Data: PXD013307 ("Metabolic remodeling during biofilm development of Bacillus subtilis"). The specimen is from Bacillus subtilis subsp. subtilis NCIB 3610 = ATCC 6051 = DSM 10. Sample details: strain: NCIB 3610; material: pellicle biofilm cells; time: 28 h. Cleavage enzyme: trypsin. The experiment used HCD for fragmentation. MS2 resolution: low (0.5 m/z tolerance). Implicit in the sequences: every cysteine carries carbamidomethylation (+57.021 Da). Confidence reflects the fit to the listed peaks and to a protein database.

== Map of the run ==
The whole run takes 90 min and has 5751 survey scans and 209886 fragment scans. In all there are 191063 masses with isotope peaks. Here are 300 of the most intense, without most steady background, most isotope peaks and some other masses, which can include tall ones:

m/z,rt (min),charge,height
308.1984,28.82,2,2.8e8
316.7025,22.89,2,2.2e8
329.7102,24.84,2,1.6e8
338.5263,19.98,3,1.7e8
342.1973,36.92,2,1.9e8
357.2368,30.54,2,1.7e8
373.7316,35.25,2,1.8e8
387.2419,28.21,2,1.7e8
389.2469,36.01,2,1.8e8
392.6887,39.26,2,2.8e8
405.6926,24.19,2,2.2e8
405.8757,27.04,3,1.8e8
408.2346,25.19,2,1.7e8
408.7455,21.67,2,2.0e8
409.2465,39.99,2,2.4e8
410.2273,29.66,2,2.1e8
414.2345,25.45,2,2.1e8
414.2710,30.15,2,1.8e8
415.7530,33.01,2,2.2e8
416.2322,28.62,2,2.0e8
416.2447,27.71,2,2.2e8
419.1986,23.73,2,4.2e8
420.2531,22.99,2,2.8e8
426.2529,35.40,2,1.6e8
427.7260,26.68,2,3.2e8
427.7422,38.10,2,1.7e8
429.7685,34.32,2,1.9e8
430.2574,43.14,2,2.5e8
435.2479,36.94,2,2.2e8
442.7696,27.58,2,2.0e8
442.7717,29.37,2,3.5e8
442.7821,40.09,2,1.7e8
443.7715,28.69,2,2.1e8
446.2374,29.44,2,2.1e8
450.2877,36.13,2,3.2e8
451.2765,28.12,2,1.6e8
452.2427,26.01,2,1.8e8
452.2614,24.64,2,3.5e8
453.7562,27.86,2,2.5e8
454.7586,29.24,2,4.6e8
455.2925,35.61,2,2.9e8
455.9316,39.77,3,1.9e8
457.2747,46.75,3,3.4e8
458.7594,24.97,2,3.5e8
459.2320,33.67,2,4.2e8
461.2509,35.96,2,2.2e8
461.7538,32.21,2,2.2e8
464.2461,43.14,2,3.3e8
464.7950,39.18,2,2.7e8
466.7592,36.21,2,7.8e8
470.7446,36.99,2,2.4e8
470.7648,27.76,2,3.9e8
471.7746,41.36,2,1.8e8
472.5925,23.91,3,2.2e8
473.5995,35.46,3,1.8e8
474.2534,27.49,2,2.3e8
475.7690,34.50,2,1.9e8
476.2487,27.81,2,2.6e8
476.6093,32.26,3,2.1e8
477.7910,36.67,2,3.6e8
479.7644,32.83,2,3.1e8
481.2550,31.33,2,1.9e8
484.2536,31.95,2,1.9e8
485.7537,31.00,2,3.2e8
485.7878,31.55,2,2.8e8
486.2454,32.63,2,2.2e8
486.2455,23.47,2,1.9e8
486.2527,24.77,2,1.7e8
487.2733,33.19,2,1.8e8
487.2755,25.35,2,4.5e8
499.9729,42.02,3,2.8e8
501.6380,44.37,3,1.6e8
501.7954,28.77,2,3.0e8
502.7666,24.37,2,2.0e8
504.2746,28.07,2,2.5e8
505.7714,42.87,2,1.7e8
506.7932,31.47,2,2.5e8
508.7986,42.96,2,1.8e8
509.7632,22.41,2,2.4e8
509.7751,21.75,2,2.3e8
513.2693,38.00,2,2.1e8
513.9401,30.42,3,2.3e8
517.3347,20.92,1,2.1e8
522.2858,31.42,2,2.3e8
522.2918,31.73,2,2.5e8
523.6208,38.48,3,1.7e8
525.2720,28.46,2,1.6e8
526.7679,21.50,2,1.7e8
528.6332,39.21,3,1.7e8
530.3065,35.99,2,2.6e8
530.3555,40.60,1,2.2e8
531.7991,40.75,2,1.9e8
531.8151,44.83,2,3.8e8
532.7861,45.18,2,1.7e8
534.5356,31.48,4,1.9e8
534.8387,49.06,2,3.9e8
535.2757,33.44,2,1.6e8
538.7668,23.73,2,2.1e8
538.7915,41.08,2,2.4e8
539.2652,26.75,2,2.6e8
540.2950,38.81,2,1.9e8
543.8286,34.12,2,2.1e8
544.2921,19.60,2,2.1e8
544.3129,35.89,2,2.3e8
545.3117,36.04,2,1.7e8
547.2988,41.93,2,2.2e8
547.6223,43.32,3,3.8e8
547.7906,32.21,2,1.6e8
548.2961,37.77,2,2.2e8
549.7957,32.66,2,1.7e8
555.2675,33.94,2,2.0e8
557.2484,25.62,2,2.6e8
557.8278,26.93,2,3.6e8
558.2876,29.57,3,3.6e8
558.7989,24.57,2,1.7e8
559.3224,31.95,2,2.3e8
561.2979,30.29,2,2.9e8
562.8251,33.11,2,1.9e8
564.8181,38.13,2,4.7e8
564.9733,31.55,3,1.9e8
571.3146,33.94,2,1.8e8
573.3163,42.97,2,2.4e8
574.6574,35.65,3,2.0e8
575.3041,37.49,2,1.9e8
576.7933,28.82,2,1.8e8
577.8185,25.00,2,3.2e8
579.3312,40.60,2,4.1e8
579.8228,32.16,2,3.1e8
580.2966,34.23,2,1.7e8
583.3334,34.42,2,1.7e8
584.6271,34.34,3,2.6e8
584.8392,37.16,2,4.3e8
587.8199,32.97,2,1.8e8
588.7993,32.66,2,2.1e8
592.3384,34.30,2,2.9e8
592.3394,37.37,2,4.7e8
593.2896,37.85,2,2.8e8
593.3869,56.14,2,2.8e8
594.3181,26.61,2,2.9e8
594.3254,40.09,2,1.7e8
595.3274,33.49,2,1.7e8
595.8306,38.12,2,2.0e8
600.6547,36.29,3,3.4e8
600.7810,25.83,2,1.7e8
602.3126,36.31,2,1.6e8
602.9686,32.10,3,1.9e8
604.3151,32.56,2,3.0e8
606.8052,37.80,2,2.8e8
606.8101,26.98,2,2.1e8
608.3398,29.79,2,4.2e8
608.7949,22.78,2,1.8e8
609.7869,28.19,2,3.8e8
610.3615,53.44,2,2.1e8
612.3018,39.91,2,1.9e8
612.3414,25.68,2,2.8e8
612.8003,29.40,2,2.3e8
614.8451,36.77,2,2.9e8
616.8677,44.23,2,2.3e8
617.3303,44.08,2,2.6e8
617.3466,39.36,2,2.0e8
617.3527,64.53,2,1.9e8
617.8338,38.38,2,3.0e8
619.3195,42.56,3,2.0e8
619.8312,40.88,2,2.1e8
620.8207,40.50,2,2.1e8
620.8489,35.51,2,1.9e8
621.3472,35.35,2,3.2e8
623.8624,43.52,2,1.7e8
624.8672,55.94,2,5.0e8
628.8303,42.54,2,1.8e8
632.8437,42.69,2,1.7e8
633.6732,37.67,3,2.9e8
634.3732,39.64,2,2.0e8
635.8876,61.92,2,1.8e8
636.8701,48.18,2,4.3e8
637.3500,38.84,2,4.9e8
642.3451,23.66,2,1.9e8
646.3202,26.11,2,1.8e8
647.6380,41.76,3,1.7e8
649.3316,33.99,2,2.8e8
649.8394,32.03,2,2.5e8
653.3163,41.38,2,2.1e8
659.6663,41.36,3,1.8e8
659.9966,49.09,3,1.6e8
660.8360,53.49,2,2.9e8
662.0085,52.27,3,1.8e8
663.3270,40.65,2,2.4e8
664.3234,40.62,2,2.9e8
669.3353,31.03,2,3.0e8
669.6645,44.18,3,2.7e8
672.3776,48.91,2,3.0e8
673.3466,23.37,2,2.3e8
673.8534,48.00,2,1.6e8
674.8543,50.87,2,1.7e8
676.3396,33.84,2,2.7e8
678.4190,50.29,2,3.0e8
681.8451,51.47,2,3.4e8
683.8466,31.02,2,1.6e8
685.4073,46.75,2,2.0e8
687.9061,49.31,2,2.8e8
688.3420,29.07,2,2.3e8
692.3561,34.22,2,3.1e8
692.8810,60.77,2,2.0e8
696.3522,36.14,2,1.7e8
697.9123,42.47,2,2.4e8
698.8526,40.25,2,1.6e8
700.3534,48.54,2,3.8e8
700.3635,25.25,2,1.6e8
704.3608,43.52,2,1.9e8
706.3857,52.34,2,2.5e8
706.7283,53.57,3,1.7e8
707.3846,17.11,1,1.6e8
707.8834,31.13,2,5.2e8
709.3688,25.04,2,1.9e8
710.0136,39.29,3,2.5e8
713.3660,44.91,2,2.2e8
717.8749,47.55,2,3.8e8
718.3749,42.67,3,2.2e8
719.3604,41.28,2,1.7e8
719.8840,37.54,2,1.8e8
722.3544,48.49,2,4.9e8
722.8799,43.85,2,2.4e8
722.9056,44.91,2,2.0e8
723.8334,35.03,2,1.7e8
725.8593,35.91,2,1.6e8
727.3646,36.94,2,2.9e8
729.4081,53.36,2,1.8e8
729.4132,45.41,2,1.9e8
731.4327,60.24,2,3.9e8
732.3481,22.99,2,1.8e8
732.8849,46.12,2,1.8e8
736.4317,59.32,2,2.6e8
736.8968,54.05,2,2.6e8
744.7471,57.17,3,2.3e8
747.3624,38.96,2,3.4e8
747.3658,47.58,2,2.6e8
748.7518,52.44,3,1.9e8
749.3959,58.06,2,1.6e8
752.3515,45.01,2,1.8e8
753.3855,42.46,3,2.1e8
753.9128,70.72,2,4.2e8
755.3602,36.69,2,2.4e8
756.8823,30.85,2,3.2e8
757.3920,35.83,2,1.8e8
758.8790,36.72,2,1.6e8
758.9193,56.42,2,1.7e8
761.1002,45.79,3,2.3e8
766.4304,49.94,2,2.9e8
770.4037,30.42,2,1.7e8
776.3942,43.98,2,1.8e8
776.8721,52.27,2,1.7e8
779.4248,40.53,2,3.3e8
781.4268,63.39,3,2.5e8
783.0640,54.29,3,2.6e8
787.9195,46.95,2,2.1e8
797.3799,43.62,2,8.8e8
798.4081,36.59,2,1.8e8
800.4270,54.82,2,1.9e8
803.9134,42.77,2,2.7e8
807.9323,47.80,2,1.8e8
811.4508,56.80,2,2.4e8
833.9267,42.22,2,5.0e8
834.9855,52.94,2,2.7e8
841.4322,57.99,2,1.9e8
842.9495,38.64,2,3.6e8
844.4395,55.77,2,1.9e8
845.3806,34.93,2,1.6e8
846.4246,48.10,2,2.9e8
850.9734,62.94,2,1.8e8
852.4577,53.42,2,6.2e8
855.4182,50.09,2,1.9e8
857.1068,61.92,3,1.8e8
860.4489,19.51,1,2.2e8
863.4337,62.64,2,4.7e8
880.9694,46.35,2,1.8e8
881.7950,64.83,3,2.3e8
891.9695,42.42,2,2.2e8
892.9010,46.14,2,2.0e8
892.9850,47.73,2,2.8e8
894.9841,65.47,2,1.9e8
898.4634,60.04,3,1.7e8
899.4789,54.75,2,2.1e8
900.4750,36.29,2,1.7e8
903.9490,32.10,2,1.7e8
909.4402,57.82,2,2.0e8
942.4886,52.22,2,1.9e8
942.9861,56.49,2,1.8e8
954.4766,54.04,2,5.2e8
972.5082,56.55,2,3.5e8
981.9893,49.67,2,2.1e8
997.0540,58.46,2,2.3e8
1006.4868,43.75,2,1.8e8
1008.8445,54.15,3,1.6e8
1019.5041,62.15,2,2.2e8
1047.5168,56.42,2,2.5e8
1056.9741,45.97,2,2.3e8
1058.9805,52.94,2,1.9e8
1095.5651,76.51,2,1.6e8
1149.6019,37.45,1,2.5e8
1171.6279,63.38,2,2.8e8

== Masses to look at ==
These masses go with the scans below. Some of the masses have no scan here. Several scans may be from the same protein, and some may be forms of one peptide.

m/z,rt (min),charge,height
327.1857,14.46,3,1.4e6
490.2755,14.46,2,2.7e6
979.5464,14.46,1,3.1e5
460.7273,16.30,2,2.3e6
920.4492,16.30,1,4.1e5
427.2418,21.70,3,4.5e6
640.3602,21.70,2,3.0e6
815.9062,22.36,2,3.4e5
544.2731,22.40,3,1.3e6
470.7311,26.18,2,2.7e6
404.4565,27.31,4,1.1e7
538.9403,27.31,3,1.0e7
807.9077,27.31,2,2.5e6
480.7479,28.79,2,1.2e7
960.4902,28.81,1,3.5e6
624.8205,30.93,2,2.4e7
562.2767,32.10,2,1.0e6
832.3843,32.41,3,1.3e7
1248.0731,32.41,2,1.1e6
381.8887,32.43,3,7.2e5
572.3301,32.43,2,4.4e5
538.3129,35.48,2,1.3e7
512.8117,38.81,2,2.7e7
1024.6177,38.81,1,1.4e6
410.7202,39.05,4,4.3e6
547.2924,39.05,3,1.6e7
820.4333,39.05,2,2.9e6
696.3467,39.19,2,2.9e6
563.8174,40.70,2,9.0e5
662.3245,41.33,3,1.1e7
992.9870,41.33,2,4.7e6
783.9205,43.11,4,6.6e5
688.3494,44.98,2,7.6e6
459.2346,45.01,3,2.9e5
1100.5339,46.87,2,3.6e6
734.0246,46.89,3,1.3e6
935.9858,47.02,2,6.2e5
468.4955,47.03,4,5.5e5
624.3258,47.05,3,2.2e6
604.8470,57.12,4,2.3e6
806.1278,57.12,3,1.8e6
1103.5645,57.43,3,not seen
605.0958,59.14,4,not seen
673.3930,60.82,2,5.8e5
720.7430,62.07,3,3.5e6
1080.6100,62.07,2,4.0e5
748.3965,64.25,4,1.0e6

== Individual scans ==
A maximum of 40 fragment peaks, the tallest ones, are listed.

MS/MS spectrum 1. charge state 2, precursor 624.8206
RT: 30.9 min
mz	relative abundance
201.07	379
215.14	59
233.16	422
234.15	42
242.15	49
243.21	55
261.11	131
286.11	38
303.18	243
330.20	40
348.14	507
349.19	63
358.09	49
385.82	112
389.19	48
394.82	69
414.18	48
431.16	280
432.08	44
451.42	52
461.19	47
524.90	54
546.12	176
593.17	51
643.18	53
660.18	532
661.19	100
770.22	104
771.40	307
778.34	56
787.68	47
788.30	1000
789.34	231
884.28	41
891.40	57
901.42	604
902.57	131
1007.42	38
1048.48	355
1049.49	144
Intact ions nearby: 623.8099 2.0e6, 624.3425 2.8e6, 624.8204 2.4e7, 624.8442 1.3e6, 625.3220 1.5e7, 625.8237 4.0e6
Best candidate: SLFIQNDQQR (99%)
Protein: Putative acyl-CoA dehydrogenase YdbM (ydbM, P96608)
Fragment assignments: 303.18 y2; 431.16 y3; 546.12 y4; 660.18 y5; 788.30 y6; 394.82 y6 2+; 901.42 y7; 451.42 y7 2+; 1048.48 y8; 524.90 y8 2+; 201.07 b2; 348.14 b3; 461.19 b4; 286.11 y2-NH3; 414.18 y3-NH3; 643.18 y5-NH3; 770.22 y6-H2O; 385.82 y6-H2O 2+; 884.28 y7-NH3; 330.20 b3-H2O; 432.08 y3 13C; 661.19 y5 13C; 789.34 y6 13C; 902.57 y7 13C; 1049.49 y8 13C

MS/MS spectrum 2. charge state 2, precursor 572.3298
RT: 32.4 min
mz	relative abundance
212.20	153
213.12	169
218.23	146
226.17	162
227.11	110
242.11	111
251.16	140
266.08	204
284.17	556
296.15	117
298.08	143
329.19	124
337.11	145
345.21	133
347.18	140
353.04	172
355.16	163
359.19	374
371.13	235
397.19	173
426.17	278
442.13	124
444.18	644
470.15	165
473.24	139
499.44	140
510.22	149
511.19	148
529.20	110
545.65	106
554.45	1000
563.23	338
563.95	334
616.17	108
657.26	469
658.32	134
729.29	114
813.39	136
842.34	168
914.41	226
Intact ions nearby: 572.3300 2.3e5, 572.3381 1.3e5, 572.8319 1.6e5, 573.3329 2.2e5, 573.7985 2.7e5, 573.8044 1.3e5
Best candidate: QTTGVFLIHK (99%)
Protein: Putative acyl-CoA dehydrogenase YdbM (ydbM, P96608)
Fragment assignments: 284.17 y2; 397.19 y3; 510.22 y4; 657.26 y5; 329.19 y5 2+; 813.39 y7; 914.41 y8; 266.08 y2-H2O; 371.13 b4-NH3; 470.15 b5-NH3; 616.17 b6-H2O; 729.29 b7-H2O; 842.34 b8-H2O; 563.23 precursor-H2O 2+; 658.32 y5 13C

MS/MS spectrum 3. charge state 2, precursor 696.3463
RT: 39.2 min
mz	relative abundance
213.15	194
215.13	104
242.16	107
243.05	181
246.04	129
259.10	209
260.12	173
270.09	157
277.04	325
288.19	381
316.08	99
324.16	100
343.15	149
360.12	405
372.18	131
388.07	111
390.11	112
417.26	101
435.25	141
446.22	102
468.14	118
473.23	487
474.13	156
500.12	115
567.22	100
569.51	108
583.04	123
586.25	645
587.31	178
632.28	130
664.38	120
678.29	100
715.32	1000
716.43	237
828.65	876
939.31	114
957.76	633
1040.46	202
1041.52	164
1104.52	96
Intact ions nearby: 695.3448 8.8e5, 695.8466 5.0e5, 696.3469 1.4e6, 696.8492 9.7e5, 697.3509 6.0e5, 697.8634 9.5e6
Best candidate: TGEM(+15.99)ELELLNAR (99%)
Protein: Putative acyl-CoA dehydrogenase YdbM (ydbM, P96608)
Fragment assignments: 246.04 y2; 360.12 y3; 473.23 y4; 586.25 y5; 715.32 y6; 828.65 y7; 957.76 y8; 1104.52 y9; 288.19 b3; 435.25 b4; 343.15 y3-NH3; 270.09 b3-H2O; 417.26 b4-H2O; 474.13 y4 13C; 587.31 y5 13C; 716.43 y6 13C

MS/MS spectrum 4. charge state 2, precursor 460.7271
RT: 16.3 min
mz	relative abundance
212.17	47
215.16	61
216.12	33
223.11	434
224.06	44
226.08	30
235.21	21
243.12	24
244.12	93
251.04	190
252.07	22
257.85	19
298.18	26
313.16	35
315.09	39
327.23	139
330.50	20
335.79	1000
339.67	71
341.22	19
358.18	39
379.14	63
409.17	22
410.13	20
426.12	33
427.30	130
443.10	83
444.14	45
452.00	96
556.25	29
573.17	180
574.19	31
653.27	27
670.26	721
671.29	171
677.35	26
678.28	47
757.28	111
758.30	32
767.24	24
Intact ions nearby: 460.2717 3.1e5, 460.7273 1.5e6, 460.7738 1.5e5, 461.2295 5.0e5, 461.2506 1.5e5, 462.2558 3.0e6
Best candidate: YSPNTNPK (99%)
Protein: Glutathione peroxidase homolog BsaA (bsaA, P52035)
Fragment assignments: 244.12 y2; 358.18 y3; 573.17 y5; 670.26 y6; 335.79 y6 2+; 757.28 y7; 379.14 y7 2+; 251.04 b2; 677.35 b6; 226.08 y2-H2O; 556.25 y5-NH3; 653.27 y6-NH3; 223.11 a2; 574.19 y5 13C; 671.29 y6 13C; 758.30 y7 13C

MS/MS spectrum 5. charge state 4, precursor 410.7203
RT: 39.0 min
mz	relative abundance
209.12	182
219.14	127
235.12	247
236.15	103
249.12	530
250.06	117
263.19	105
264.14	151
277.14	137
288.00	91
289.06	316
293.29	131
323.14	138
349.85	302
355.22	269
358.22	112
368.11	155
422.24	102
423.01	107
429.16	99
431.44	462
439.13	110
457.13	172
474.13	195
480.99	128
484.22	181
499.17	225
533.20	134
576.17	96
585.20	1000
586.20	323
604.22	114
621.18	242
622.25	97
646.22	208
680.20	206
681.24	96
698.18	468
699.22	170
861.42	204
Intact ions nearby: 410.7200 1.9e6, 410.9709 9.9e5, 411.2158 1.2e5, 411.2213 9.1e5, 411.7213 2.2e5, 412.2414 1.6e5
Best candidate: NAHPLFVYLTEHAK (99%)
Protein: Glutathione peroxidase homolog BsaA (bsaA, P52035)
Fragment assignments: 355.22 y3; 484.22 y4; 585.20 y5; 293.29 y5 2+; 698.18 y6; 349.85 y6 2+; 861.42 y7; 431.44 y7 2+; 480.99 y8 2+; 323.14 b3; 533.20 b5; 680.20 b6; 586.20 y5 13C; 681.24 b6 13C; 699.22 y6 13C

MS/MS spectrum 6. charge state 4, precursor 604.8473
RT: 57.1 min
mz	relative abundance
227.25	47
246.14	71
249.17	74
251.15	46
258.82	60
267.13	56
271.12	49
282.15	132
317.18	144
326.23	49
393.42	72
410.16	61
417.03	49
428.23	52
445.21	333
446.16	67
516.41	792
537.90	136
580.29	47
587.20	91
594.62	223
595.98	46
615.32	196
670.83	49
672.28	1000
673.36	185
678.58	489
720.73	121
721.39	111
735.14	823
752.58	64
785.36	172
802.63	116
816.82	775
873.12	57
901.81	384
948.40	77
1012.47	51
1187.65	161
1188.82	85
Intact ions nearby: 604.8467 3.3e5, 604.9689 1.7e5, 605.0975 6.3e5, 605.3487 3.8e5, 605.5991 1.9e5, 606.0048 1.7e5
Best candidate: GAKPNGWLLHIPAIYLGVAQAAR (99%)
Protein: Putative acyl-CoA dehydrogenase YdbM (ydbM, P96608)
Fragment assignments: 246.14 y2; 317.18 y3; 445.21 y4; 516.41 y5; 258.82 y5 2+; 615.32 y6; 672.28 y7; 785.36 y8; 393.42 y8 2+; 948.40 y9; 720.73 y20 3+; 537.90 b10 2+; 1187.65 b11; 594.62 b11 2+; 678.58 b13 2+; 735.14 b14 2+; 816.82 b15 2+; 873.12 b16 2+; 901.81 b17 2+; 428.23 y4-NH3; 326.23 a4; 446.16 y4 13C; 673.36 y7 13C; 1188.82 b11 13C

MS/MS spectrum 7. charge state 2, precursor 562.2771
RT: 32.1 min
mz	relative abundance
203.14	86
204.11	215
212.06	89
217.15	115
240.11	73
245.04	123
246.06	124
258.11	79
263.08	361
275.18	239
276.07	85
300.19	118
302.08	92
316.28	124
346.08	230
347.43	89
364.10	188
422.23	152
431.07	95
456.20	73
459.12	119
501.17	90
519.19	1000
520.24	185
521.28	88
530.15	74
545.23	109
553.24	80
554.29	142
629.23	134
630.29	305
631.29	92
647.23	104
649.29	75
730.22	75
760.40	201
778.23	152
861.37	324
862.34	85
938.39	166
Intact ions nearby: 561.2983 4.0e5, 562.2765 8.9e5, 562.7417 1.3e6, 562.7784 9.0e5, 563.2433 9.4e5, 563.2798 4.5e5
Best candidate: DM(+15.99)TLQPFAGK (99%)
Protein: Glutathione peroxidase homolog BsaA (bsaA, P52035)
Fragment assignments: 204.11 y2; 275.18 y3; 422.23 y4; 519.19 y5; 647.23 y6; 760.40 y7; 861.37 y8; 263.08 b2; 364.10 b3; 258.11 y3-NH3; 630.29 y6-NH3; 245.04 b2-H2O; 346.08 b3-H2O; 459.12 b4-H2O; 553.24 precursor-H2O 2+; 520.24 y5 13C; 631.29 y6-NH3 13C; 862.34 y8 13C

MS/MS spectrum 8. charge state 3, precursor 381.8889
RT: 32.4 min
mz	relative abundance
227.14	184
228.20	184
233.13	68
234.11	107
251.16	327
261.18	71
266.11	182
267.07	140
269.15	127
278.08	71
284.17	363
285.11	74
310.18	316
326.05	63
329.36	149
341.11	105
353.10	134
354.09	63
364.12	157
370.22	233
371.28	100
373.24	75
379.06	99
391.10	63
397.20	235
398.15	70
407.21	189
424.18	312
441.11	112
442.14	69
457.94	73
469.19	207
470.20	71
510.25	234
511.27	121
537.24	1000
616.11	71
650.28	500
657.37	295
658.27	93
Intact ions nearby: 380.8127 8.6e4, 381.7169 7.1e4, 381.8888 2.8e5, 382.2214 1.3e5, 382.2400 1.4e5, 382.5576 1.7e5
The same neutral mass as scan 2, at another charge and at about the same time. Recurring here: scan 2's y2, y3, y4, y5 and y5 2+.
Best candidate: QTTGVFLIHK (99%)
Protein: Putative acyl-CoA dehydrogenase YdbM (ydbM, P96608)
Fragment assignments: 284.17 y2; 397.20 y3; 510.25 y4; 657.37 y5; 329.36 y5 2+; 407.21 y7 2+; 457.94 y8 2+; 266.11 y2-H2O; 469.19 b5-H2O; 370.22 b4-H2O or y6-NH3 2+; 379.06 y6 2+ or y3-H2O; 398.15 y3 13C; 658.27 y5 13C

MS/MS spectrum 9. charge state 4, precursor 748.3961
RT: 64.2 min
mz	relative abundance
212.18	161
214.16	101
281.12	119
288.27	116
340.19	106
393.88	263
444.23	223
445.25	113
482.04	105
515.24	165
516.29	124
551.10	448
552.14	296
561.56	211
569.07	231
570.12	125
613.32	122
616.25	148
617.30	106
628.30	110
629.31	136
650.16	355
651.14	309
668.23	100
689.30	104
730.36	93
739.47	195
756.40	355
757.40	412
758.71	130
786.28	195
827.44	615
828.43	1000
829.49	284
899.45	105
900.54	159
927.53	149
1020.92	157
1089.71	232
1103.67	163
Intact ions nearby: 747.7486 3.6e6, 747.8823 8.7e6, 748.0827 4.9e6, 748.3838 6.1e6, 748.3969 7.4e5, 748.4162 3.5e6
Best candidate: ATGSHDLVLNEVMLDENKLVELLQGPR (60%); or other (40%)
Protein: Putative acyl-CoA dehydrogenase YdbM (ydbM, P96608), if the peptide is right
Fragment assignments: 756.40 y13 2+; 927.53 y16 2+; 212.18 b3-H2O; 551.10 b6-H2O; 569.07 b6 or b11 2+

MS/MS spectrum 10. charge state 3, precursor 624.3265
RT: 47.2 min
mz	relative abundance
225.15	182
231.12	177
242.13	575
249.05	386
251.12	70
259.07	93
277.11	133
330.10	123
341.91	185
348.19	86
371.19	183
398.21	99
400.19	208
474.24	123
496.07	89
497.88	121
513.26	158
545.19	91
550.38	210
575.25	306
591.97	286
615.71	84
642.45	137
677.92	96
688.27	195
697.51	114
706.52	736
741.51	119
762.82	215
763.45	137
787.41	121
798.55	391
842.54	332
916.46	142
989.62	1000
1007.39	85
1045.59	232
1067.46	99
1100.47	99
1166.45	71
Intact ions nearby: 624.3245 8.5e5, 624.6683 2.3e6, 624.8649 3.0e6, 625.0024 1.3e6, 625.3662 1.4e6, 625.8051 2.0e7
Best candidate: HFLFHIAQLYDDPVR (90%)
Protein: Putative acyl-CoA dehydrogenase YdbM (ydbM, P96608)
Fragment assignments: 371.19 y3; 398.21 b3; 545.19 b4; 341.91 b5 2+; 497.88 b8 2+

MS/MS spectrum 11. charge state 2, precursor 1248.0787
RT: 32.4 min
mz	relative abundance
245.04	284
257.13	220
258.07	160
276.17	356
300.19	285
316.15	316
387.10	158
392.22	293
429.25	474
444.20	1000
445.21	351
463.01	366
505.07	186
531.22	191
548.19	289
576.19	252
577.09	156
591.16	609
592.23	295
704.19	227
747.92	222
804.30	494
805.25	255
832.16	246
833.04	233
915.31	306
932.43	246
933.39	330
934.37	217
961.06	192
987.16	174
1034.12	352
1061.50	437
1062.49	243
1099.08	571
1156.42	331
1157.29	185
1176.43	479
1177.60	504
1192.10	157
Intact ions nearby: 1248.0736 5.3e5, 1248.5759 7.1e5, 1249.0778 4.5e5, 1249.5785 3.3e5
Best candidate: IADEFQQTAAEDDEQGRFPAEK (90%)
Protein: Putative acyl-CoA dehydrogenase YdbM (ydbM, P96608)
Fragment assignments: 276.17 y2; 444.20 y4; 591.16 y5; 804.30 y7; 932.43 y8; 1061.50 y9; 1176.43 y10; 1034.12 y18 2+; 1156.42 y20 2+; 300.19 b3; 429.25 b4; 576.19 b5; 704.19 b6; 832.16 b7; 933.39 b8; 915.31 b8-H2O; 548.19 a5; 445.21 y4 13C; 592.23 y5 13C; 805.25 y7 13C; 934.37 b8 13C; 1062.49 y9 13C

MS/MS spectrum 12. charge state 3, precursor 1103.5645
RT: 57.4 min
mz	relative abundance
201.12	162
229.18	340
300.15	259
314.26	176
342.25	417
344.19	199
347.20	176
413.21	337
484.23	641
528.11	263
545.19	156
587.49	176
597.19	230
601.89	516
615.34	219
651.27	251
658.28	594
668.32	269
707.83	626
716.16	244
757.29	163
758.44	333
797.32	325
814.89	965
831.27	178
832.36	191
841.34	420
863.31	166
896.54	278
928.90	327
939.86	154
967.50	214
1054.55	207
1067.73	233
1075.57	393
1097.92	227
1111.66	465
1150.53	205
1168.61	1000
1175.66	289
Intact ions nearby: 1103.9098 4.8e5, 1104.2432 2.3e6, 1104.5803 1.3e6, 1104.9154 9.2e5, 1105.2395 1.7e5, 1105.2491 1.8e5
Best candidate: no reliable match

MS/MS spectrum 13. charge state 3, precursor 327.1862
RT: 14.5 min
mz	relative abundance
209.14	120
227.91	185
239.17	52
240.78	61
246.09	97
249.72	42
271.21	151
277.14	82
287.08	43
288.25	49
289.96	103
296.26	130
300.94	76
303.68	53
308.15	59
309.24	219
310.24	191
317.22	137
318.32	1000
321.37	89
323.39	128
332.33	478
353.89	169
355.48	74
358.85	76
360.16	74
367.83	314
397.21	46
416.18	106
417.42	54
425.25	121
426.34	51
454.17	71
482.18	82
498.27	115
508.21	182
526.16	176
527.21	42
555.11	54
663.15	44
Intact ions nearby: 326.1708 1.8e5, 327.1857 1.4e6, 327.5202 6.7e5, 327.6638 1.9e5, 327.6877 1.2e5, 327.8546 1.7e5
Best candidate: GGRPGTHAVK (99%)
Protein: Putative acyl-CoA dehydrogenase YdbM (ydbM, P96608)
Fragment assignments: 246.09 y2; 317.22 y3; 454.17 y4; 271.21 b3; 425.25 b5; 526.16 b6; 663.15 b7; 332.33 b7 2+; 367.83 b8 2+; 508.21 b6-H2O; 321.37 precursor-H2O 3+; 527.21 b6 13C

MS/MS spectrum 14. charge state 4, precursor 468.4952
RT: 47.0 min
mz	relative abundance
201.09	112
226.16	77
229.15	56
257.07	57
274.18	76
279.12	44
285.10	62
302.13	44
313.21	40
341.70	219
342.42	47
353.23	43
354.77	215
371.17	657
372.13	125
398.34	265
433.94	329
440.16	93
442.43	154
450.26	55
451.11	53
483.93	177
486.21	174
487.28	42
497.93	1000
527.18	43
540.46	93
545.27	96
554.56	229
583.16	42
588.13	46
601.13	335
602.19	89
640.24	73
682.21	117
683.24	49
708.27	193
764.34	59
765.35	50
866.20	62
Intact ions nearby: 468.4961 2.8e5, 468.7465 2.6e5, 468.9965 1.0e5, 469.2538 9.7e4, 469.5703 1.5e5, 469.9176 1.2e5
Same neutral mass as scan 10, in a different charge state and at about the same time. The peaks in common include that scan's b4, b5 2+, b8 2+ and y3.
Best candidate: HFLFHIAQLYDDPVR (99%)
Protein: Putative acyl-CoA dehydrogenase YdbM (ydbM, P96608)
Fragment assignments: 274.18 y2; 371.17 y3; 486.21 y4; 601.13 y5; 764.34 y6; 285.10 b2; 545.27 b4; 682.21 b5; 341.70 b5 2+; 398.34 b6 2+; 433.94 b7 2+; 497.93 b8 2+; 554.56 b9 2+; 353.23 y3-H2O; 583.16 y5-H2O; 372.13 y3 13C; 487.28 y4 13C; 602.19 y5 13C; 683.24 b5 13C

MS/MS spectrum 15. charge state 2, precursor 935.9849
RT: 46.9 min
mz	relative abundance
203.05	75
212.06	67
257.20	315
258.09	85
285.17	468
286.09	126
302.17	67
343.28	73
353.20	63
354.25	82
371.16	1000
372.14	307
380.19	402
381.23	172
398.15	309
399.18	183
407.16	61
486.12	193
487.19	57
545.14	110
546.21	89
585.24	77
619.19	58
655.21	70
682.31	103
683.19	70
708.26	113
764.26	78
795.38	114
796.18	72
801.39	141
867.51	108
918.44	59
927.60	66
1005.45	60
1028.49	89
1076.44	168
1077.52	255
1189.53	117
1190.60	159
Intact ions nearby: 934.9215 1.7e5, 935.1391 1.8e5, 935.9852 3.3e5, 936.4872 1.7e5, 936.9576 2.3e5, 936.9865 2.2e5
Same neutral mass as scan 10, at another charge and at about the same time. Recurring here: that scan's b3, b4 and y3.
Best candidate: HFLFHIAQLYDDPVR (99%)
Protein: Putative acyl-CoA dehydrogenase YdbM (ydbM, P96608)
Fragment assignments: 371.16 y3; 486.12 y4; 764.26 y6; 1005.45 y8; 1076.44 y9; 1189.53 y10; 867.51 y14 2+; 285.17 b2; 398.15 b3; 545.14 b4; 682.31 b5; 795.38 b6; 353.20 y3-H2O; 380.19 b3-H2O; 257.20 a2; 372.14 y3 13C; 487.19 y4 13C

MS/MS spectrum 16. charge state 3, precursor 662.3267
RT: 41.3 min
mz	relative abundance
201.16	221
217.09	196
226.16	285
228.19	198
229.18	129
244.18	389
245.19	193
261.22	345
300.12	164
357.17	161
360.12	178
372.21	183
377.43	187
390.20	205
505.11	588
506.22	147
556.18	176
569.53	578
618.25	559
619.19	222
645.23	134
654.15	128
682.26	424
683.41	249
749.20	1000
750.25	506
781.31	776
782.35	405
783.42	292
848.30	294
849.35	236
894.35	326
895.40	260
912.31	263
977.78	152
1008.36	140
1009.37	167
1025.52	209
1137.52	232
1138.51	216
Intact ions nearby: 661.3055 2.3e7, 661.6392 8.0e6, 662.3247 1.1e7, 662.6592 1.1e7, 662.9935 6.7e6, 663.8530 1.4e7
Best candidate: ATGSHDLVLNEVMLDENK (99%)
Protein: Putative acyl-CoA dehydrogenase YdbM (ydbM, P96608)
Fragment assignments: 261.22 y2; 390.20 y3; 505.11 y4; 618.25 y5; 749.20 y6; 848.30 y7; 682.26 b7; 781.31 b8; 894.35 b9; 1008.36 b10; 1137.52 b11; 569.53 b11 2+; 372.21 y3-H2O; 506.22 y4 13C; 619.19 y5 13C; 750.25 y6 13C; 782.35 b8 13C

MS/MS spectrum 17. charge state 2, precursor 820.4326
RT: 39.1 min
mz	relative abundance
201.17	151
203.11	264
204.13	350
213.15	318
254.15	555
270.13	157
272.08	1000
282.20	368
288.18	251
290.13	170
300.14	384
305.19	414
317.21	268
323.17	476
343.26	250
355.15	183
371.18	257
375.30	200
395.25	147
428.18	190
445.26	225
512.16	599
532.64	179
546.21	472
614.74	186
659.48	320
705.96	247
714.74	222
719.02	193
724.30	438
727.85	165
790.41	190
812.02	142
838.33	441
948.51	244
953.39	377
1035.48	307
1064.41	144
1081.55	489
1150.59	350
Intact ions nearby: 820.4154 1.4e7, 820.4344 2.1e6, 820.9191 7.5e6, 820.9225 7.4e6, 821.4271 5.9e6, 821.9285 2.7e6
Best candidate: NAHPLFVYLTEHAK (60%); or other (40%)
Protein: Glutathione peroxidase homolog BsaA (bsaA, P52035), if the peptide is right
Fragment assignments: 355.15 y3; 659.48 y11 2+; 727.85 y12 2+; 323.17 b3; 201.17 y2-NH3; 719.02 y12-H2O 2+; 305.19 b3-H2O

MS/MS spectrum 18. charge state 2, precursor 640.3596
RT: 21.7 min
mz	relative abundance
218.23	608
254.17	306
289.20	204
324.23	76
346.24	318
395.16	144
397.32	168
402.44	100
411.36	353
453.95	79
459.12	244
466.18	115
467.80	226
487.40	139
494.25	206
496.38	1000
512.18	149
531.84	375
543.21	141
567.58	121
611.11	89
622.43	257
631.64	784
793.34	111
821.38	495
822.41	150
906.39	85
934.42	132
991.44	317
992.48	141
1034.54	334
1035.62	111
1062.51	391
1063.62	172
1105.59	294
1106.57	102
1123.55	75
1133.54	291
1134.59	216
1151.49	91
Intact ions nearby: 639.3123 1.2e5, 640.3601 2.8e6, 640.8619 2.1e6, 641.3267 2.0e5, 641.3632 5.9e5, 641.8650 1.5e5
Best candidate: RPHLTSELGAAK (99%)
Protein: Putative acyl-CoA dehydrogenase YdbM (ydbM, P96608)
Fragment assignments: 218.23 y2; 289.20 y3; 346.24 y4; 459.12 y5; 1123.55 y11; 254.17 b2; 821.38 b7; 411.36 b7 2+; 934.42 b8; 467.80 b8 2+; 991.44 b9; 496.38 b9 2+; 1062.51 b10; 531.84 b10 2+; 1133.54 b11; 1105.59 y11-H2O or a11; 631.64 precursor-H2O 2+; 822.41 b7 13C; 992.48 b9 13C; 1063.62 b10 13C; 1134.59 b11 13C

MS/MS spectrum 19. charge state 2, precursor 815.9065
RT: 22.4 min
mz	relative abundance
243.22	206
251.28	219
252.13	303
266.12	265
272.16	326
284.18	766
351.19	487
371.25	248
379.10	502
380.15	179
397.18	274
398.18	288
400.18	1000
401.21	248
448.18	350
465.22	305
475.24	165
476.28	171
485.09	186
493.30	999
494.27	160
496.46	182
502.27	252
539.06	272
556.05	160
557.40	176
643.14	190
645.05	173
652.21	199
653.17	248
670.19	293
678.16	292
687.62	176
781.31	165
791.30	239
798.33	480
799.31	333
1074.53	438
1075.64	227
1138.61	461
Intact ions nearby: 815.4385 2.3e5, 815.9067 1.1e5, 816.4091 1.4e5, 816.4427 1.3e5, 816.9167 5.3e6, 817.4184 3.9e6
Best candidate: AGLHNPPM(+15.99)DDAVIHK (99%)
Protein: Putative acyl-CoA dehydrogenase YdbM (ydbM, P96608)
Fragment assignments: 284.18 y2; 397.18 y3; 496.46 y4; 1138.61 y10; 379.10 b4; 493.30 b5; 266.12 y2-H2O; 475.24 b5-H2O; 476.28 b5-NH3; 351.19 a4; 465.22 a5; 380.15 b4 13C; 494.27 b5 13C

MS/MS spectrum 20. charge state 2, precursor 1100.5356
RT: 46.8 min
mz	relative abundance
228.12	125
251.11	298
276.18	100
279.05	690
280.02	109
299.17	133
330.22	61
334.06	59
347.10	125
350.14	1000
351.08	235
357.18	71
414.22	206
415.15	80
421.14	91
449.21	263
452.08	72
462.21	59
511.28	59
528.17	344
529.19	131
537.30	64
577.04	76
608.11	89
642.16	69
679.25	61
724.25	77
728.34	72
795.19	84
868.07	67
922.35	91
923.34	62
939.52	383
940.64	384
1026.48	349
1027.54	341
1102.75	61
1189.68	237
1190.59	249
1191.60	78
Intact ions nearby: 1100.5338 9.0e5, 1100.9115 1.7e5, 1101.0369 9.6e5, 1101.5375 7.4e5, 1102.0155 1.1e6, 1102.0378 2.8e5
Best candidate: DYAVQFASEYSPNSLNGPIK (99%)
Protein: Putative acyl-CoA dehydrogenase YdbM (ydbM, P96608)
Fragment assignments: 357.18 y3; 414.22 y4; 528.17 y5; 728.34 y7; 939.52 y9; 1026.48 y10; 1189.68 y11; 279.05 b2; 350.14 b3; 449.21 b4; 724.25 b6; 795.19 b7; 511.28 y5-NH3; 251.11 a2; 421.14 a4; 351.08 b3 13C; 415.15 y4 13C; 529.19 y5 13C

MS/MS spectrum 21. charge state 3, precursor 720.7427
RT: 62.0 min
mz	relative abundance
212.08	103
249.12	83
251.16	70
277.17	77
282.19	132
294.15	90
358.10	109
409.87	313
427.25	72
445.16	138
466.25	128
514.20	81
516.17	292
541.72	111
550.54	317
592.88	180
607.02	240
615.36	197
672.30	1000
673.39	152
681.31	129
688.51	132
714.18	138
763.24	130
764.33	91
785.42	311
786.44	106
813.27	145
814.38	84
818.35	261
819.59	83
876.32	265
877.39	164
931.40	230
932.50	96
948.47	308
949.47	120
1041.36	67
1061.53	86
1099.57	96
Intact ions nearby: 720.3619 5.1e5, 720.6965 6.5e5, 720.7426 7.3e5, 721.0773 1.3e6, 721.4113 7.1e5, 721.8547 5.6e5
Relative to scan 6, this peptide measures about 256.15 Da lighter. Shared peaks include that scan's y4, y5, y7, y8 and y9. Moved by the same mass, divided by the ion's charge: that scan's b10 2+ to 409.87 (b7 2+ here), b11 to 931.40 (b8 here), b11 2+ to 466.25 (b8 2+ here), b13 2+ to 550.54 (b10 2+ here), b14 2+ to 607.02 (b11 2+ here).
Best candidate: PNGWLLHIPAIYLGVAQAAR (99%)
Protein: Putative acyl-CoA dehydrogenase YdbM (ydbM, P96608)
Fragment assignments: 445.16 y4; 516.17 y5; 672.30 y7; 785.42 y8; 948.47 y9; 1061.53 y10; 212.08 b2; 681.31 b6; 818.35 b7; 409.87 b7 2+; 931.40 b8; 466.25 b8 2+; 1099.57 b10; 550.54 b10 2+; 607.02 b11 2+; 251.16 b3-H2O; 541.72 b10-NH3 2+ or b10-H2O 2+; 615.36 y6 or y12 2+; 688.51 b12 2+ or y19 3+; 673.39 y7 13C; 786.44 y8 13C; 932.50 b8 13C; 949.47 y9 13C

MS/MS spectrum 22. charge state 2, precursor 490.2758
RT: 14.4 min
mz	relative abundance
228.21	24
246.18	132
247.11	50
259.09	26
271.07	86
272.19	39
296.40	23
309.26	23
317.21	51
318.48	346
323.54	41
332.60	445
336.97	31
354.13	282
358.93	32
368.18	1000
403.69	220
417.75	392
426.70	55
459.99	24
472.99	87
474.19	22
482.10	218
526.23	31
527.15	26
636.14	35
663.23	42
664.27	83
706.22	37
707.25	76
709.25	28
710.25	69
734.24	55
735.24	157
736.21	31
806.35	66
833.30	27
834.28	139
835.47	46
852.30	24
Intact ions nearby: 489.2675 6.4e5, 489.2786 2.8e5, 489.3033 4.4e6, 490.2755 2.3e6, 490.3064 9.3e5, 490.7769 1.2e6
The same neutral mass as scan 13, at another charge and at about the same time. Recurring here: scan 13's b3, b6, b7, b7 2+, y2 and y3.
Best candidate: GGRPGTHAVK (99%)
Protein: Putative acyl-CoA dehydrogenase YdbM (ydbM, P96608)
Fragment assignments: 246.18 y2; 317.21 y3; 709.25 y7; 271.07 b3; 368.18 b4; 526.23 b6; 663.23 b7; 332.60 b7 2+; 734.24 b8; 833.30 b9; 228.21 y2-H2O; 482.10 precursor-NH3 2+

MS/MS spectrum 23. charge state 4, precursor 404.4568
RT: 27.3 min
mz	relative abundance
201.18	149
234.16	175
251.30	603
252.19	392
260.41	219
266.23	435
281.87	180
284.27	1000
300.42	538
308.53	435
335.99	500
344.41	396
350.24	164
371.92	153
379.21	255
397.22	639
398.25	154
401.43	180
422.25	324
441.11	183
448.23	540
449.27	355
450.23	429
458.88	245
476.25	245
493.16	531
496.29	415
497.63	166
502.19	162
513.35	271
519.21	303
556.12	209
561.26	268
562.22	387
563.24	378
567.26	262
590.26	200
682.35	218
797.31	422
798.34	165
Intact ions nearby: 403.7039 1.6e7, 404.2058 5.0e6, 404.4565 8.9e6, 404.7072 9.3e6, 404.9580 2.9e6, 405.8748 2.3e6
Relative to scan 19, this peptide measures about 16.00 Da lighter. Recurring here: that scan's b4, b5, y2, y3 and y4.
Best candidate: AGLHNPPMDDAVIHK (99%)
Protein: Putative acyl-CoA dehydrogenase YdbM (ydbM, P96608)
Fragment assignments: 284.27 y2; 397.22 y3; 496.29 y4; 567.26 y5; 682.35 y6; 797.31 y7; 513.35 y9 2+; 562.22 y10 2+; 379.21 b4; 493.16 b5; 590.26 b6; 344.41 b7 2+; 476.25 b5-NH3; 398.25 y3 13C; 798.34 y7 13C

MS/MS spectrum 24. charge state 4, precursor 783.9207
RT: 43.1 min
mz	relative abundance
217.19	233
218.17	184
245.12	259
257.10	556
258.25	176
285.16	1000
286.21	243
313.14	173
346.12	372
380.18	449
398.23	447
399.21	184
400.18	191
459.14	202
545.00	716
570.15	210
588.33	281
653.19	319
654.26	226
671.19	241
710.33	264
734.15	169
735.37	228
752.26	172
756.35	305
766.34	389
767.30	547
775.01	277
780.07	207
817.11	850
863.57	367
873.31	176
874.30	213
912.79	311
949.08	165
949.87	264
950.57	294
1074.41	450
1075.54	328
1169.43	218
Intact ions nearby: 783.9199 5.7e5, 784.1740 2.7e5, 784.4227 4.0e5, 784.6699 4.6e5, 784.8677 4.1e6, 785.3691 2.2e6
Best candidate: HFLFHIAQLYDDPVRRPHLTSELGAAK isolated at M+1 (90%)
Protein: Putative acyl-CoA dehydrogenase YdbM (ydbM, P96608)
Fragment assignments: 218.17 y2; 346.12 y4; 588.33 y6; 545.00 y15 3+; 874.30 y16 2+; 756.35 y20 3+; 863.57 y23 3+; 949.87 y25 3+; 285.16 b2; 398.23 b3; 380.18 b3-H2O; 257.10 a2

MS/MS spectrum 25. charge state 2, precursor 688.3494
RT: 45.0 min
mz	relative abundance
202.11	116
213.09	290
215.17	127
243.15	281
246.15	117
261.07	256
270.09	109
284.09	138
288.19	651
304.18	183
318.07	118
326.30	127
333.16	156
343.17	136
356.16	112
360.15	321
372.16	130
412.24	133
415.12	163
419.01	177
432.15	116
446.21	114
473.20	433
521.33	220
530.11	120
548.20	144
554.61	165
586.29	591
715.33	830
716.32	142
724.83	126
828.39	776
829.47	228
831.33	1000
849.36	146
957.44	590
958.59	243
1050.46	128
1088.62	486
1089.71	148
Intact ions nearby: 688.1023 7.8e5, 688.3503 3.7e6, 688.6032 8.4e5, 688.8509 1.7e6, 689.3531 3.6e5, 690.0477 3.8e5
Against scan 3, the neutral mass is about 15.99 Da lighter. Recurring here: scan 3's b3, y2, y3, y4, y5, y6, y7 and y8. Moved by the same mass: that scan's b4 to 419.01, y9 to 1088.62.
Best candidate: TGEMELELLNAR (99%)
Protein: Putative acyl-CoA dehydrogenase YdbM (ydbM, P96608)
Fragment assignments: 246.15 y2; 360.15 y3; 473.20 y4; 586.29 y5; 715.33 y6; 828.39 y7; 957.44 y8; 1088.62 y9; 288.19 b3; 419.01 b4; 548.20 b5; 343.17 y3-NH3; 270.09 b3-H2O; 530.11 b5-H2O; 716.32 y6 13C; 829.47 y7 13C; 958.59 y8 13C; 1089.71 y9 13C

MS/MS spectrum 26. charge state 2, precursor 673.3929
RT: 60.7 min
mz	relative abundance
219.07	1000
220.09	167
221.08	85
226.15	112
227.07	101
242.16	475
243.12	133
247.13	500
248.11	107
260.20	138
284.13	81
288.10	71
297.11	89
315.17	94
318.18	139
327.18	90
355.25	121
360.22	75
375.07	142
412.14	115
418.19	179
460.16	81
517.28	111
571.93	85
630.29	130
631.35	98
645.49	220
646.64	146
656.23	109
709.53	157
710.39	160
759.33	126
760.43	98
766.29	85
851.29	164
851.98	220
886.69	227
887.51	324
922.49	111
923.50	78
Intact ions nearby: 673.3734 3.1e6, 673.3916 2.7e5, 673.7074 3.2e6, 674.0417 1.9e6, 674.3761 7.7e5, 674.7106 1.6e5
Best candidate: unassigned

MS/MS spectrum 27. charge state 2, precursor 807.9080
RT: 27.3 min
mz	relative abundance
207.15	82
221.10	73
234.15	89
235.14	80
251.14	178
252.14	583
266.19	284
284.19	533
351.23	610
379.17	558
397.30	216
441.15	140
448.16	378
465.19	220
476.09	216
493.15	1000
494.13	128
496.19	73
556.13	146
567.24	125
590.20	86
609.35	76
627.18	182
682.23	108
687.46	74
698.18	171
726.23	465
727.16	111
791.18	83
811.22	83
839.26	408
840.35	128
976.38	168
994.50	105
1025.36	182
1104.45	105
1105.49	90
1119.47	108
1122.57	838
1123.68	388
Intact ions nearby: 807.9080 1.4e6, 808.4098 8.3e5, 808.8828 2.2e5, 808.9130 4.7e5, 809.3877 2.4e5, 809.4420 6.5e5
Same neutral mass as scan 23, in a different charge state and at about the same time. Shared peaks include that scan's b4, b5, b6, y2, y3, y4, y5 and y6.
Best candidate: AGLHNPPMDDAVIHK (99%)
Protein: Putative acyl-CoA dehydrogenase YdbM (ydbM, P96608)
Fragment assignments: 284.19 y2; 397.30 y3; 496.19 y4; 567.24 y5; 682.23 y6; 1025.36 y9; 1122.57 y10; 379.17 b4; 493.15 b5; 590.20 b6; 1119.47 b11; 266.19 y2-H2O; 1104.45 y10-H2O; 476.09 b5-NH3; 351.23 a4; 465.19 a5; 494.13 b5 13C; 1105.49 y10-H2O 13C; 1123.68 y10 13C

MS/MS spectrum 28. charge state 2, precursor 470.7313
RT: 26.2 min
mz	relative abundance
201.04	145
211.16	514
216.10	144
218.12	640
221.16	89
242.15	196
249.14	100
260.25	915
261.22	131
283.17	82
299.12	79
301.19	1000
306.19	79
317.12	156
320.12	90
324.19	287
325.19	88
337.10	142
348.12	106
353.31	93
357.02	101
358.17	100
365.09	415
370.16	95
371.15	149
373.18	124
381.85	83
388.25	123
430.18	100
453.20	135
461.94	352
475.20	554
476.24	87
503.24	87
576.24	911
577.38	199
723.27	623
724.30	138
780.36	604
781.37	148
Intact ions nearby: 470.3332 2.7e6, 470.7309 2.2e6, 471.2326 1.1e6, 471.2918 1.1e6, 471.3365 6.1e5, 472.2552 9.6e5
Best candidate: CGFTSQLK (99%)
Protein: Glutathione peroxidase homolog BsaA (bsaA, P52035)
Fragment assignments: 260.25 y2; 388.25 y3; 475.20 y4; 576.24 y5; 723.27 y6; 780.36 y7; 218.12 b2; 365.09 b3; 242.15 y2-H2O; 370.16 y3-H2O; 371.15 y3-NH3; 337.10 a3; 461.94 precursor-H2O 2+; 476.24 y4 13C; 577.38 y5 13C; 724.30 y6 13C; 781.37 y7 13C

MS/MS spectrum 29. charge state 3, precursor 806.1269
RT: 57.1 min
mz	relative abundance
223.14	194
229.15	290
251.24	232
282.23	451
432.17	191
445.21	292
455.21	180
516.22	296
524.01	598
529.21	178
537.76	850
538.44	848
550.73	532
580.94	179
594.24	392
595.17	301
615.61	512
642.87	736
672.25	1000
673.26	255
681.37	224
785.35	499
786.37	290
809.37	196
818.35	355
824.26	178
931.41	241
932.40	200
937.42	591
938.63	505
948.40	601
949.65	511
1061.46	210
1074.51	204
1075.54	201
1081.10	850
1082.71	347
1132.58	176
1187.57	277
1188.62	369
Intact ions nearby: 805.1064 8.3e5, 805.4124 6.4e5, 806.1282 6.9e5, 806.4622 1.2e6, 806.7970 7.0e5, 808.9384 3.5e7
The same neutral mass as scan 6, at another charge and at about the same time. The peaks in common include scan 6's b10 2+, b11, b11 2+, y4, y5, y7, y8 and y9.
Best candidate: GAKPNGWLLHIPAIYLGVAQAAR (99%)
Protein: Putative acyl-CoA dehydrogenase YdbM (ydbM, P96608)
Fragment assignments: 445.21 y4; 223.14 y4 2+; 516.22 y5; 672.25 y7; 785.35 y8; 948.40 y9; 1061.46 y10; 1132.58 y11; 615.61 y12 2+; 1081.10 y20 2+; 824.26 b8; 937.42 b9; 1074.51 b10; 537.76 b10 2+; 1187.57 b11; 594.24 b11 2+; 642.87 b12 2+; 931.41 y9-NH3; 229.15 a3; 673.26 y7 13C; 786.37 y8 13C

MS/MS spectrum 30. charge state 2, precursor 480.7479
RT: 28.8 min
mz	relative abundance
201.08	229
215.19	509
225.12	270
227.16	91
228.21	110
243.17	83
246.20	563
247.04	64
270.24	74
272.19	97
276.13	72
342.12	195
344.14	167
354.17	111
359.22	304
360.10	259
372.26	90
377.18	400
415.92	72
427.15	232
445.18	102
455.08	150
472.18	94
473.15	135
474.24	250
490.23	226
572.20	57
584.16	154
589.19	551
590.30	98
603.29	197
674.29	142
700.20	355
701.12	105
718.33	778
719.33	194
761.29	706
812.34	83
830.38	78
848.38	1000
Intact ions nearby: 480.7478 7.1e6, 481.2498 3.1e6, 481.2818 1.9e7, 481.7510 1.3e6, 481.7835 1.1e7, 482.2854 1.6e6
Best candidate: ELEDDIVK (99%)
Protein: Glutathione peroxidase homolog BsaA (bsaA, P52035)
Fragment assignments: 246.20 y2; 359.22 y3; 474.24 y4; 589.19 y5; 718.33 y6; 243.17 b2; 372.26 b3; 228.21 y2-H2O; 342.12 y3-NH3; 572.20 y5-NH3; 225.12 b2-H2O; 354.17 b3-H2O; 584.16 b5-H2O; 215.19 a2; 344.14 a3; 590.30 y5 13C; 719.33 y6 13C

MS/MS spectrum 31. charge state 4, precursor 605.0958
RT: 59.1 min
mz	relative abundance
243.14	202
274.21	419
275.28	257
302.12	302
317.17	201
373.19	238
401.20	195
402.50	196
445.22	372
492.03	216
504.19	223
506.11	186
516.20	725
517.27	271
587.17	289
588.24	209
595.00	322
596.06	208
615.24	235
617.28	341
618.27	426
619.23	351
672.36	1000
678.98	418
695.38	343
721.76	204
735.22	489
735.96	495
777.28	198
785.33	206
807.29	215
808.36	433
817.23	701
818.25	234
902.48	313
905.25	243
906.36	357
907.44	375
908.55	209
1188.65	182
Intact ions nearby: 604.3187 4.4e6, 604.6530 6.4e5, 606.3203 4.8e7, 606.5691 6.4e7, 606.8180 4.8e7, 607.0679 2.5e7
Relative to scan 6, the neutral mass is about 0.99 Da heavier. Recurring here: that scan's b14 2+, b15 2+, y3, y4, y5, y6, y7 and y8.
Best candidate: GAKPN(+0.98)GWLLHIPAIYLGVAQAAR (75%); or other (25%)
Protein: Putative acyl-CoA dehydrogenase YdbM (ydbM, P96608), if the peptide is right
Fragment assignments: 317.17 y3; 445.22 y4; 516.20 y5; 615.24 y6; 672.36 y7; 785.33 y8; 1188.65 b11; 595.00 b11 2+; 678.98 b13 2+; 735.22 b14 2+; 817.23 b15 2+; 902.48 b17 2+; 807.29 b8-H2O; 517.27 y5 13C

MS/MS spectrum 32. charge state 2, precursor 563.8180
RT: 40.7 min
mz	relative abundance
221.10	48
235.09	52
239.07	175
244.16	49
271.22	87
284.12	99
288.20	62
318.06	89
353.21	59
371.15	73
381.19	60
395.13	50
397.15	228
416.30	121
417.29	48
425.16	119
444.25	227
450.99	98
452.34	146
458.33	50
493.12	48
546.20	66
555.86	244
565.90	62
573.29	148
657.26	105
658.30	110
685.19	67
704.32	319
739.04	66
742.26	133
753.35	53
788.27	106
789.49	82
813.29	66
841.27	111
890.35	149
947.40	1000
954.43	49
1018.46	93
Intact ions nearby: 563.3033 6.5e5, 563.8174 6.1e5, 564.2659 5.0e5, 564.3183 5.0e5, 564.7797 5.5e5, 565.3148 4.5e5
Against scan 8, this peptide measures about 17.02 Da lighter. Recurring here: that scan's y2, y3 and y5.
Best candidate: (-17.03)-QTTGVFLIHK (90%)
Protein: Putative acyl-CoA dehydrogenase YdbM (ydbM, P96608)
Fragment assignments: 284.12 y2; 397.15 y3; 657.26 y5; 813.29 y7; 371.15 b4; 493.12 y4-NH3; 353.21 b4-H2O; 452.34 b5-H2O

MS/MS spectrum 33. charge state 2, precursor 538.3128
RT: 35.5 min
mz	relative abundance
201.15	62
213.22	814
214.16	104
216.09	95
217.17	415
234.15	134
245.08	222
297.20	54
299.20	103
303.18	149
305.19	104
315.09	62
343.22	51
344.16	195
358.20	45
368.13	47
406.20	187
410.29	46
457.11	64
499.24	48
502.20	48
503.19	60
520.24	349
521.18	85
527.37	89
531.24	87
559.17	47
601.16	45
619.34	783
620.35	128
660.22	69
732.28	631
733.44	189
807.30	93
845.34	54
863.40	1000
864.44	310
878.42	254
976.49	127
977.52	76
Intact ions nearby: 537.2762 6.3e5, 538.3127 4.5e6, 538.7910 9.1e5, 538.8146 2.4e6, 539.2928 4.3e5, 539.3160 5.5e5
Best candidate: VLMIVNTASK (99%)
Protein: Glutathione peroxidase homolog BsaA (bsaA, P52035)
Fragment assignments: 234.15 y2; 305.19 y3; 406.20 y4; 520.24 y5; 619.34 y6; 732.28 y7; 863.40 y8; 976.49 y9; 213.22 b2; 344.16 b3; 457.11 b4; 216.09 y2-H2O; 502.20 y5-H2O; 503.19 y5-NH3; 601.16 y6-H2O; 845.34 y8-H2O; 521.18 y5 13C; 620.35 y6 13C; 733.44 y7 13C; 864.44 y8 13C; 977.52 y9 13C

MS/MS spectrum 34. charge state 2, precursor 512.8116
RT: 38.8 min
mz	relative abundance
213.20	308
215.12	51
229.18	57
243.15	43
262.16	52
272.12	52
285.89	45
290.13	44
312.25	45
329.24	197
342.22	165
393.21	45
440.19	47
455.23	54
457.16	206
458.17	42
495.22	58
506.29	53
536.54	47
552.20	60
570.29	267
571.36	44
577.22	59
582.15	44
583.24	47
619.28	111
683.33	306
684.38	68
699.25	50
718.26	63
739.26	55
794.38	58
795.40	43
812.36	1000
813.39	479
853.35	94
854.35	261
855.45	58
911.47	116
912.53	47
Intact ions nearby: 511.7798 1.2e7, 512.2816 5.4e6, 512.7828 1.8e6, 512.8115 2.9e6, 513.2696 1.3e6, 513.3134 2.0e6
Best candidate: LVELLQGPR (99%)
Protein: Putative acyl-CoA dehydrogenase YdbM (ydbM, P96608)
Fragment assignments: 272.12 y2; 329.24 y3; 457.16 y4; 229.18 y4 2+; 570.29 y5; 683.33 y6; 812.36 y7; 911.47 y8; 213.20 b2; 342.22 b3; 455.23 b4; 440.19 y4-NH3; 794.38 y7-H2O; 458.17 y4 13C; 571.36 y5 13C; 684.38 y6 13C; 813.39 y7 13C; 912.53 y8 13C

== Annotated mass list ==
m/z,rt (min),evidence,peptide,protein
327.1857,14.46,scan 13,GGRPGTHAVK,ydbM
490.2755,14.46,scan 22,GGRPGTHAVK,ydbM
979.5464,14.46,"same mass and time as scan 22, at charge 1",GGRPGTHAVK,ydbM
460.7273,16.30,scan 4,YSPNTNPK,bsaA
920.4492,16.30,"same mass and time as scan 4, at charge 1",YSPNTNPK,bsaA
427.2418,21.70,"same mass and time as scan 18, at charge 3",RPHLTSELGAAK,ydbM
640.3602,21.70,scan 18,RPHLTSELGAAK,ydbM
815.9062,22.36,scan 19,AGLHNPPM(+15.99)DDAVIHK,ydbM
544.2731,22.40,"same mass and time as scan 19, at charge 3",AGLHNPPM(+15.99)DDAVIHK,ydbM
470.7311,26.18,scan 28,CGFTSQLK,bsaA
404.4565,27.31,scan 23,AGLHNPPMDDAVIHK,ydbM
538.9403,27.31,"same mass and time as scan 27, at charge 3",AGLHNPPMDDAVIHK,ydbM
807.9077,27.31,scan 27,AGLHNPPMDDAVIHK,ydbM
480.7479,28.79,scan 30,ELEDDIVK,bsaA
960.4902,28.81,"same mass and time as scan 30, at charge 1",ELEDDIVK,bsaA
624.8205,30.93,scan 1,SLFIQNDQQR,ydbM
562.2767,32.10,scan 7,DM(+15.99)TLQPFAGK,bsaA
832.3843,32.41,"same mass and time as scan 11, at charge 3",IADEFQQTAAEDDEQGRFPAEK,ydbM
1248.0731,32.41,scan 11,IADEFQQTAAEDDEQGRFPAEK,ydbM
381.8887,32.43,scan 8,QTTGVFLIHK,ydbM
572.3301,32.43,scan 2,QTTGVFLIHK,ydbM
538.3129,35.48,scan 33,VLMIVNTASK,bsaA
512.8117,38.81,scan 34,LVELLQGPR,ydbM
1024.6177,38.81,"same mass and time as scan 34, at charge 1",LVELLQGPR,ydbM
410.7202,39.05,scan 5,NAHPLFVYLTEHAK,bsaA
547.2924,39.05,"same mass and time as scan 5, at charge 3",NAHPLFVYLTEHAK,bsaA
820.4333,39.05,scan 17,NAHPLFVYLTEHAK (uncertain),"bsaA, if the peptide is right"
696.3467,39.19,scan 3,TGEM(+15.99)ELELLNAR,ydbM
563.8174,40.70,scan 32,(-17.03)-QTTGVFLIHK,ydbM
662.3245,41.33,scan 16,ATGSHDLVLNEVMLDENK,ydbM
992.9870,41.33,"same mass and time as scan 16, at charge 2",ATGSHDLVLNEVMLDENK,ydbM
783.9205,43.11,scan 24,HFLFHIAQLYDDPVRRPHLTSELGAAK isolated at M+1,ydbM
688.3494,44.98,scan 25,TGEMELELLNAR,ydbM
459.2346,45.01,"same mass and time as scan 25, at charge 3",TGEMELELLNAR,ydbM
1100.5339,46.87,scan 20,DYAVQFASEYSPNSLNGPIK,ydbM
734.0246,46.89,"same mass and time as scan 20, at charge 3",DYAVQFASEYSPNSLNGPIK,ydbM
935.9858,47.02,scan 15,HFLFHIAQLYDDPVR,ydbM
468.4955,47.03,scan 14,HFLFHIAQLYDDPVR,ydbM
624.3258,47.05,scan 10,HFLFHIAQLYDDPVR,ydbM
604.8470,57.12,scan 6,GAKPNGWLLHIPAIYLGVAQAAR,ydbM
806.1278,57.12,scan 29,GAKPNGWLLHIPAIYLGVAQAAR,ydbM
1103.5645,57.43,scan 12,unknown,-
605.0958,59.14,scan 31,GAKPN(+0.98)GWLLHIPAIYLGVAQAAR (uncertain),"ydbM, if the peptide is right"
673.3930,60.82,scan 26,unknown,-
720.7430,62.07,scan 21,PNGWLLHIPAIYLGVAQAAR,ydbM
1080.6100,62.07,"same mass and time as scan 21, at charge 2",PNGWLLHIPAIYLGVAQAAR,ydbM
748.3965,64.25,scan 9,ATGSHDLVLNEVMLDENKLVELLQGPR (uncertain),"ydbM, if the peptide is right"

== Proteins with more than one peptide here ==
- Scans 1, 2, 3, 6, 8, 10, 11, 13, 14, 15, 16, 18, 19, 20, 21, 22, 23, 24, 25, 27, 29, 32 and 34: 14 peptides of Putative acyl-CoA dehydrogenase YdbM (ydbM, P96608). These scans cover residues 2-11, 20-41, 136-145, 178-187, 205-274, 283-321 and 359-373 of its 381 residues. Scans 9 and 31 may belong here too.
- Scans 4, 5, 7, 28, 30 and 33: 6 peptides of Glutathione peroxidase homolog BsaA (bsaA, P52035). These scans cover residues 15-42, 101-114 and 141-156 of its 160 residues. Scan 17 may belong here too.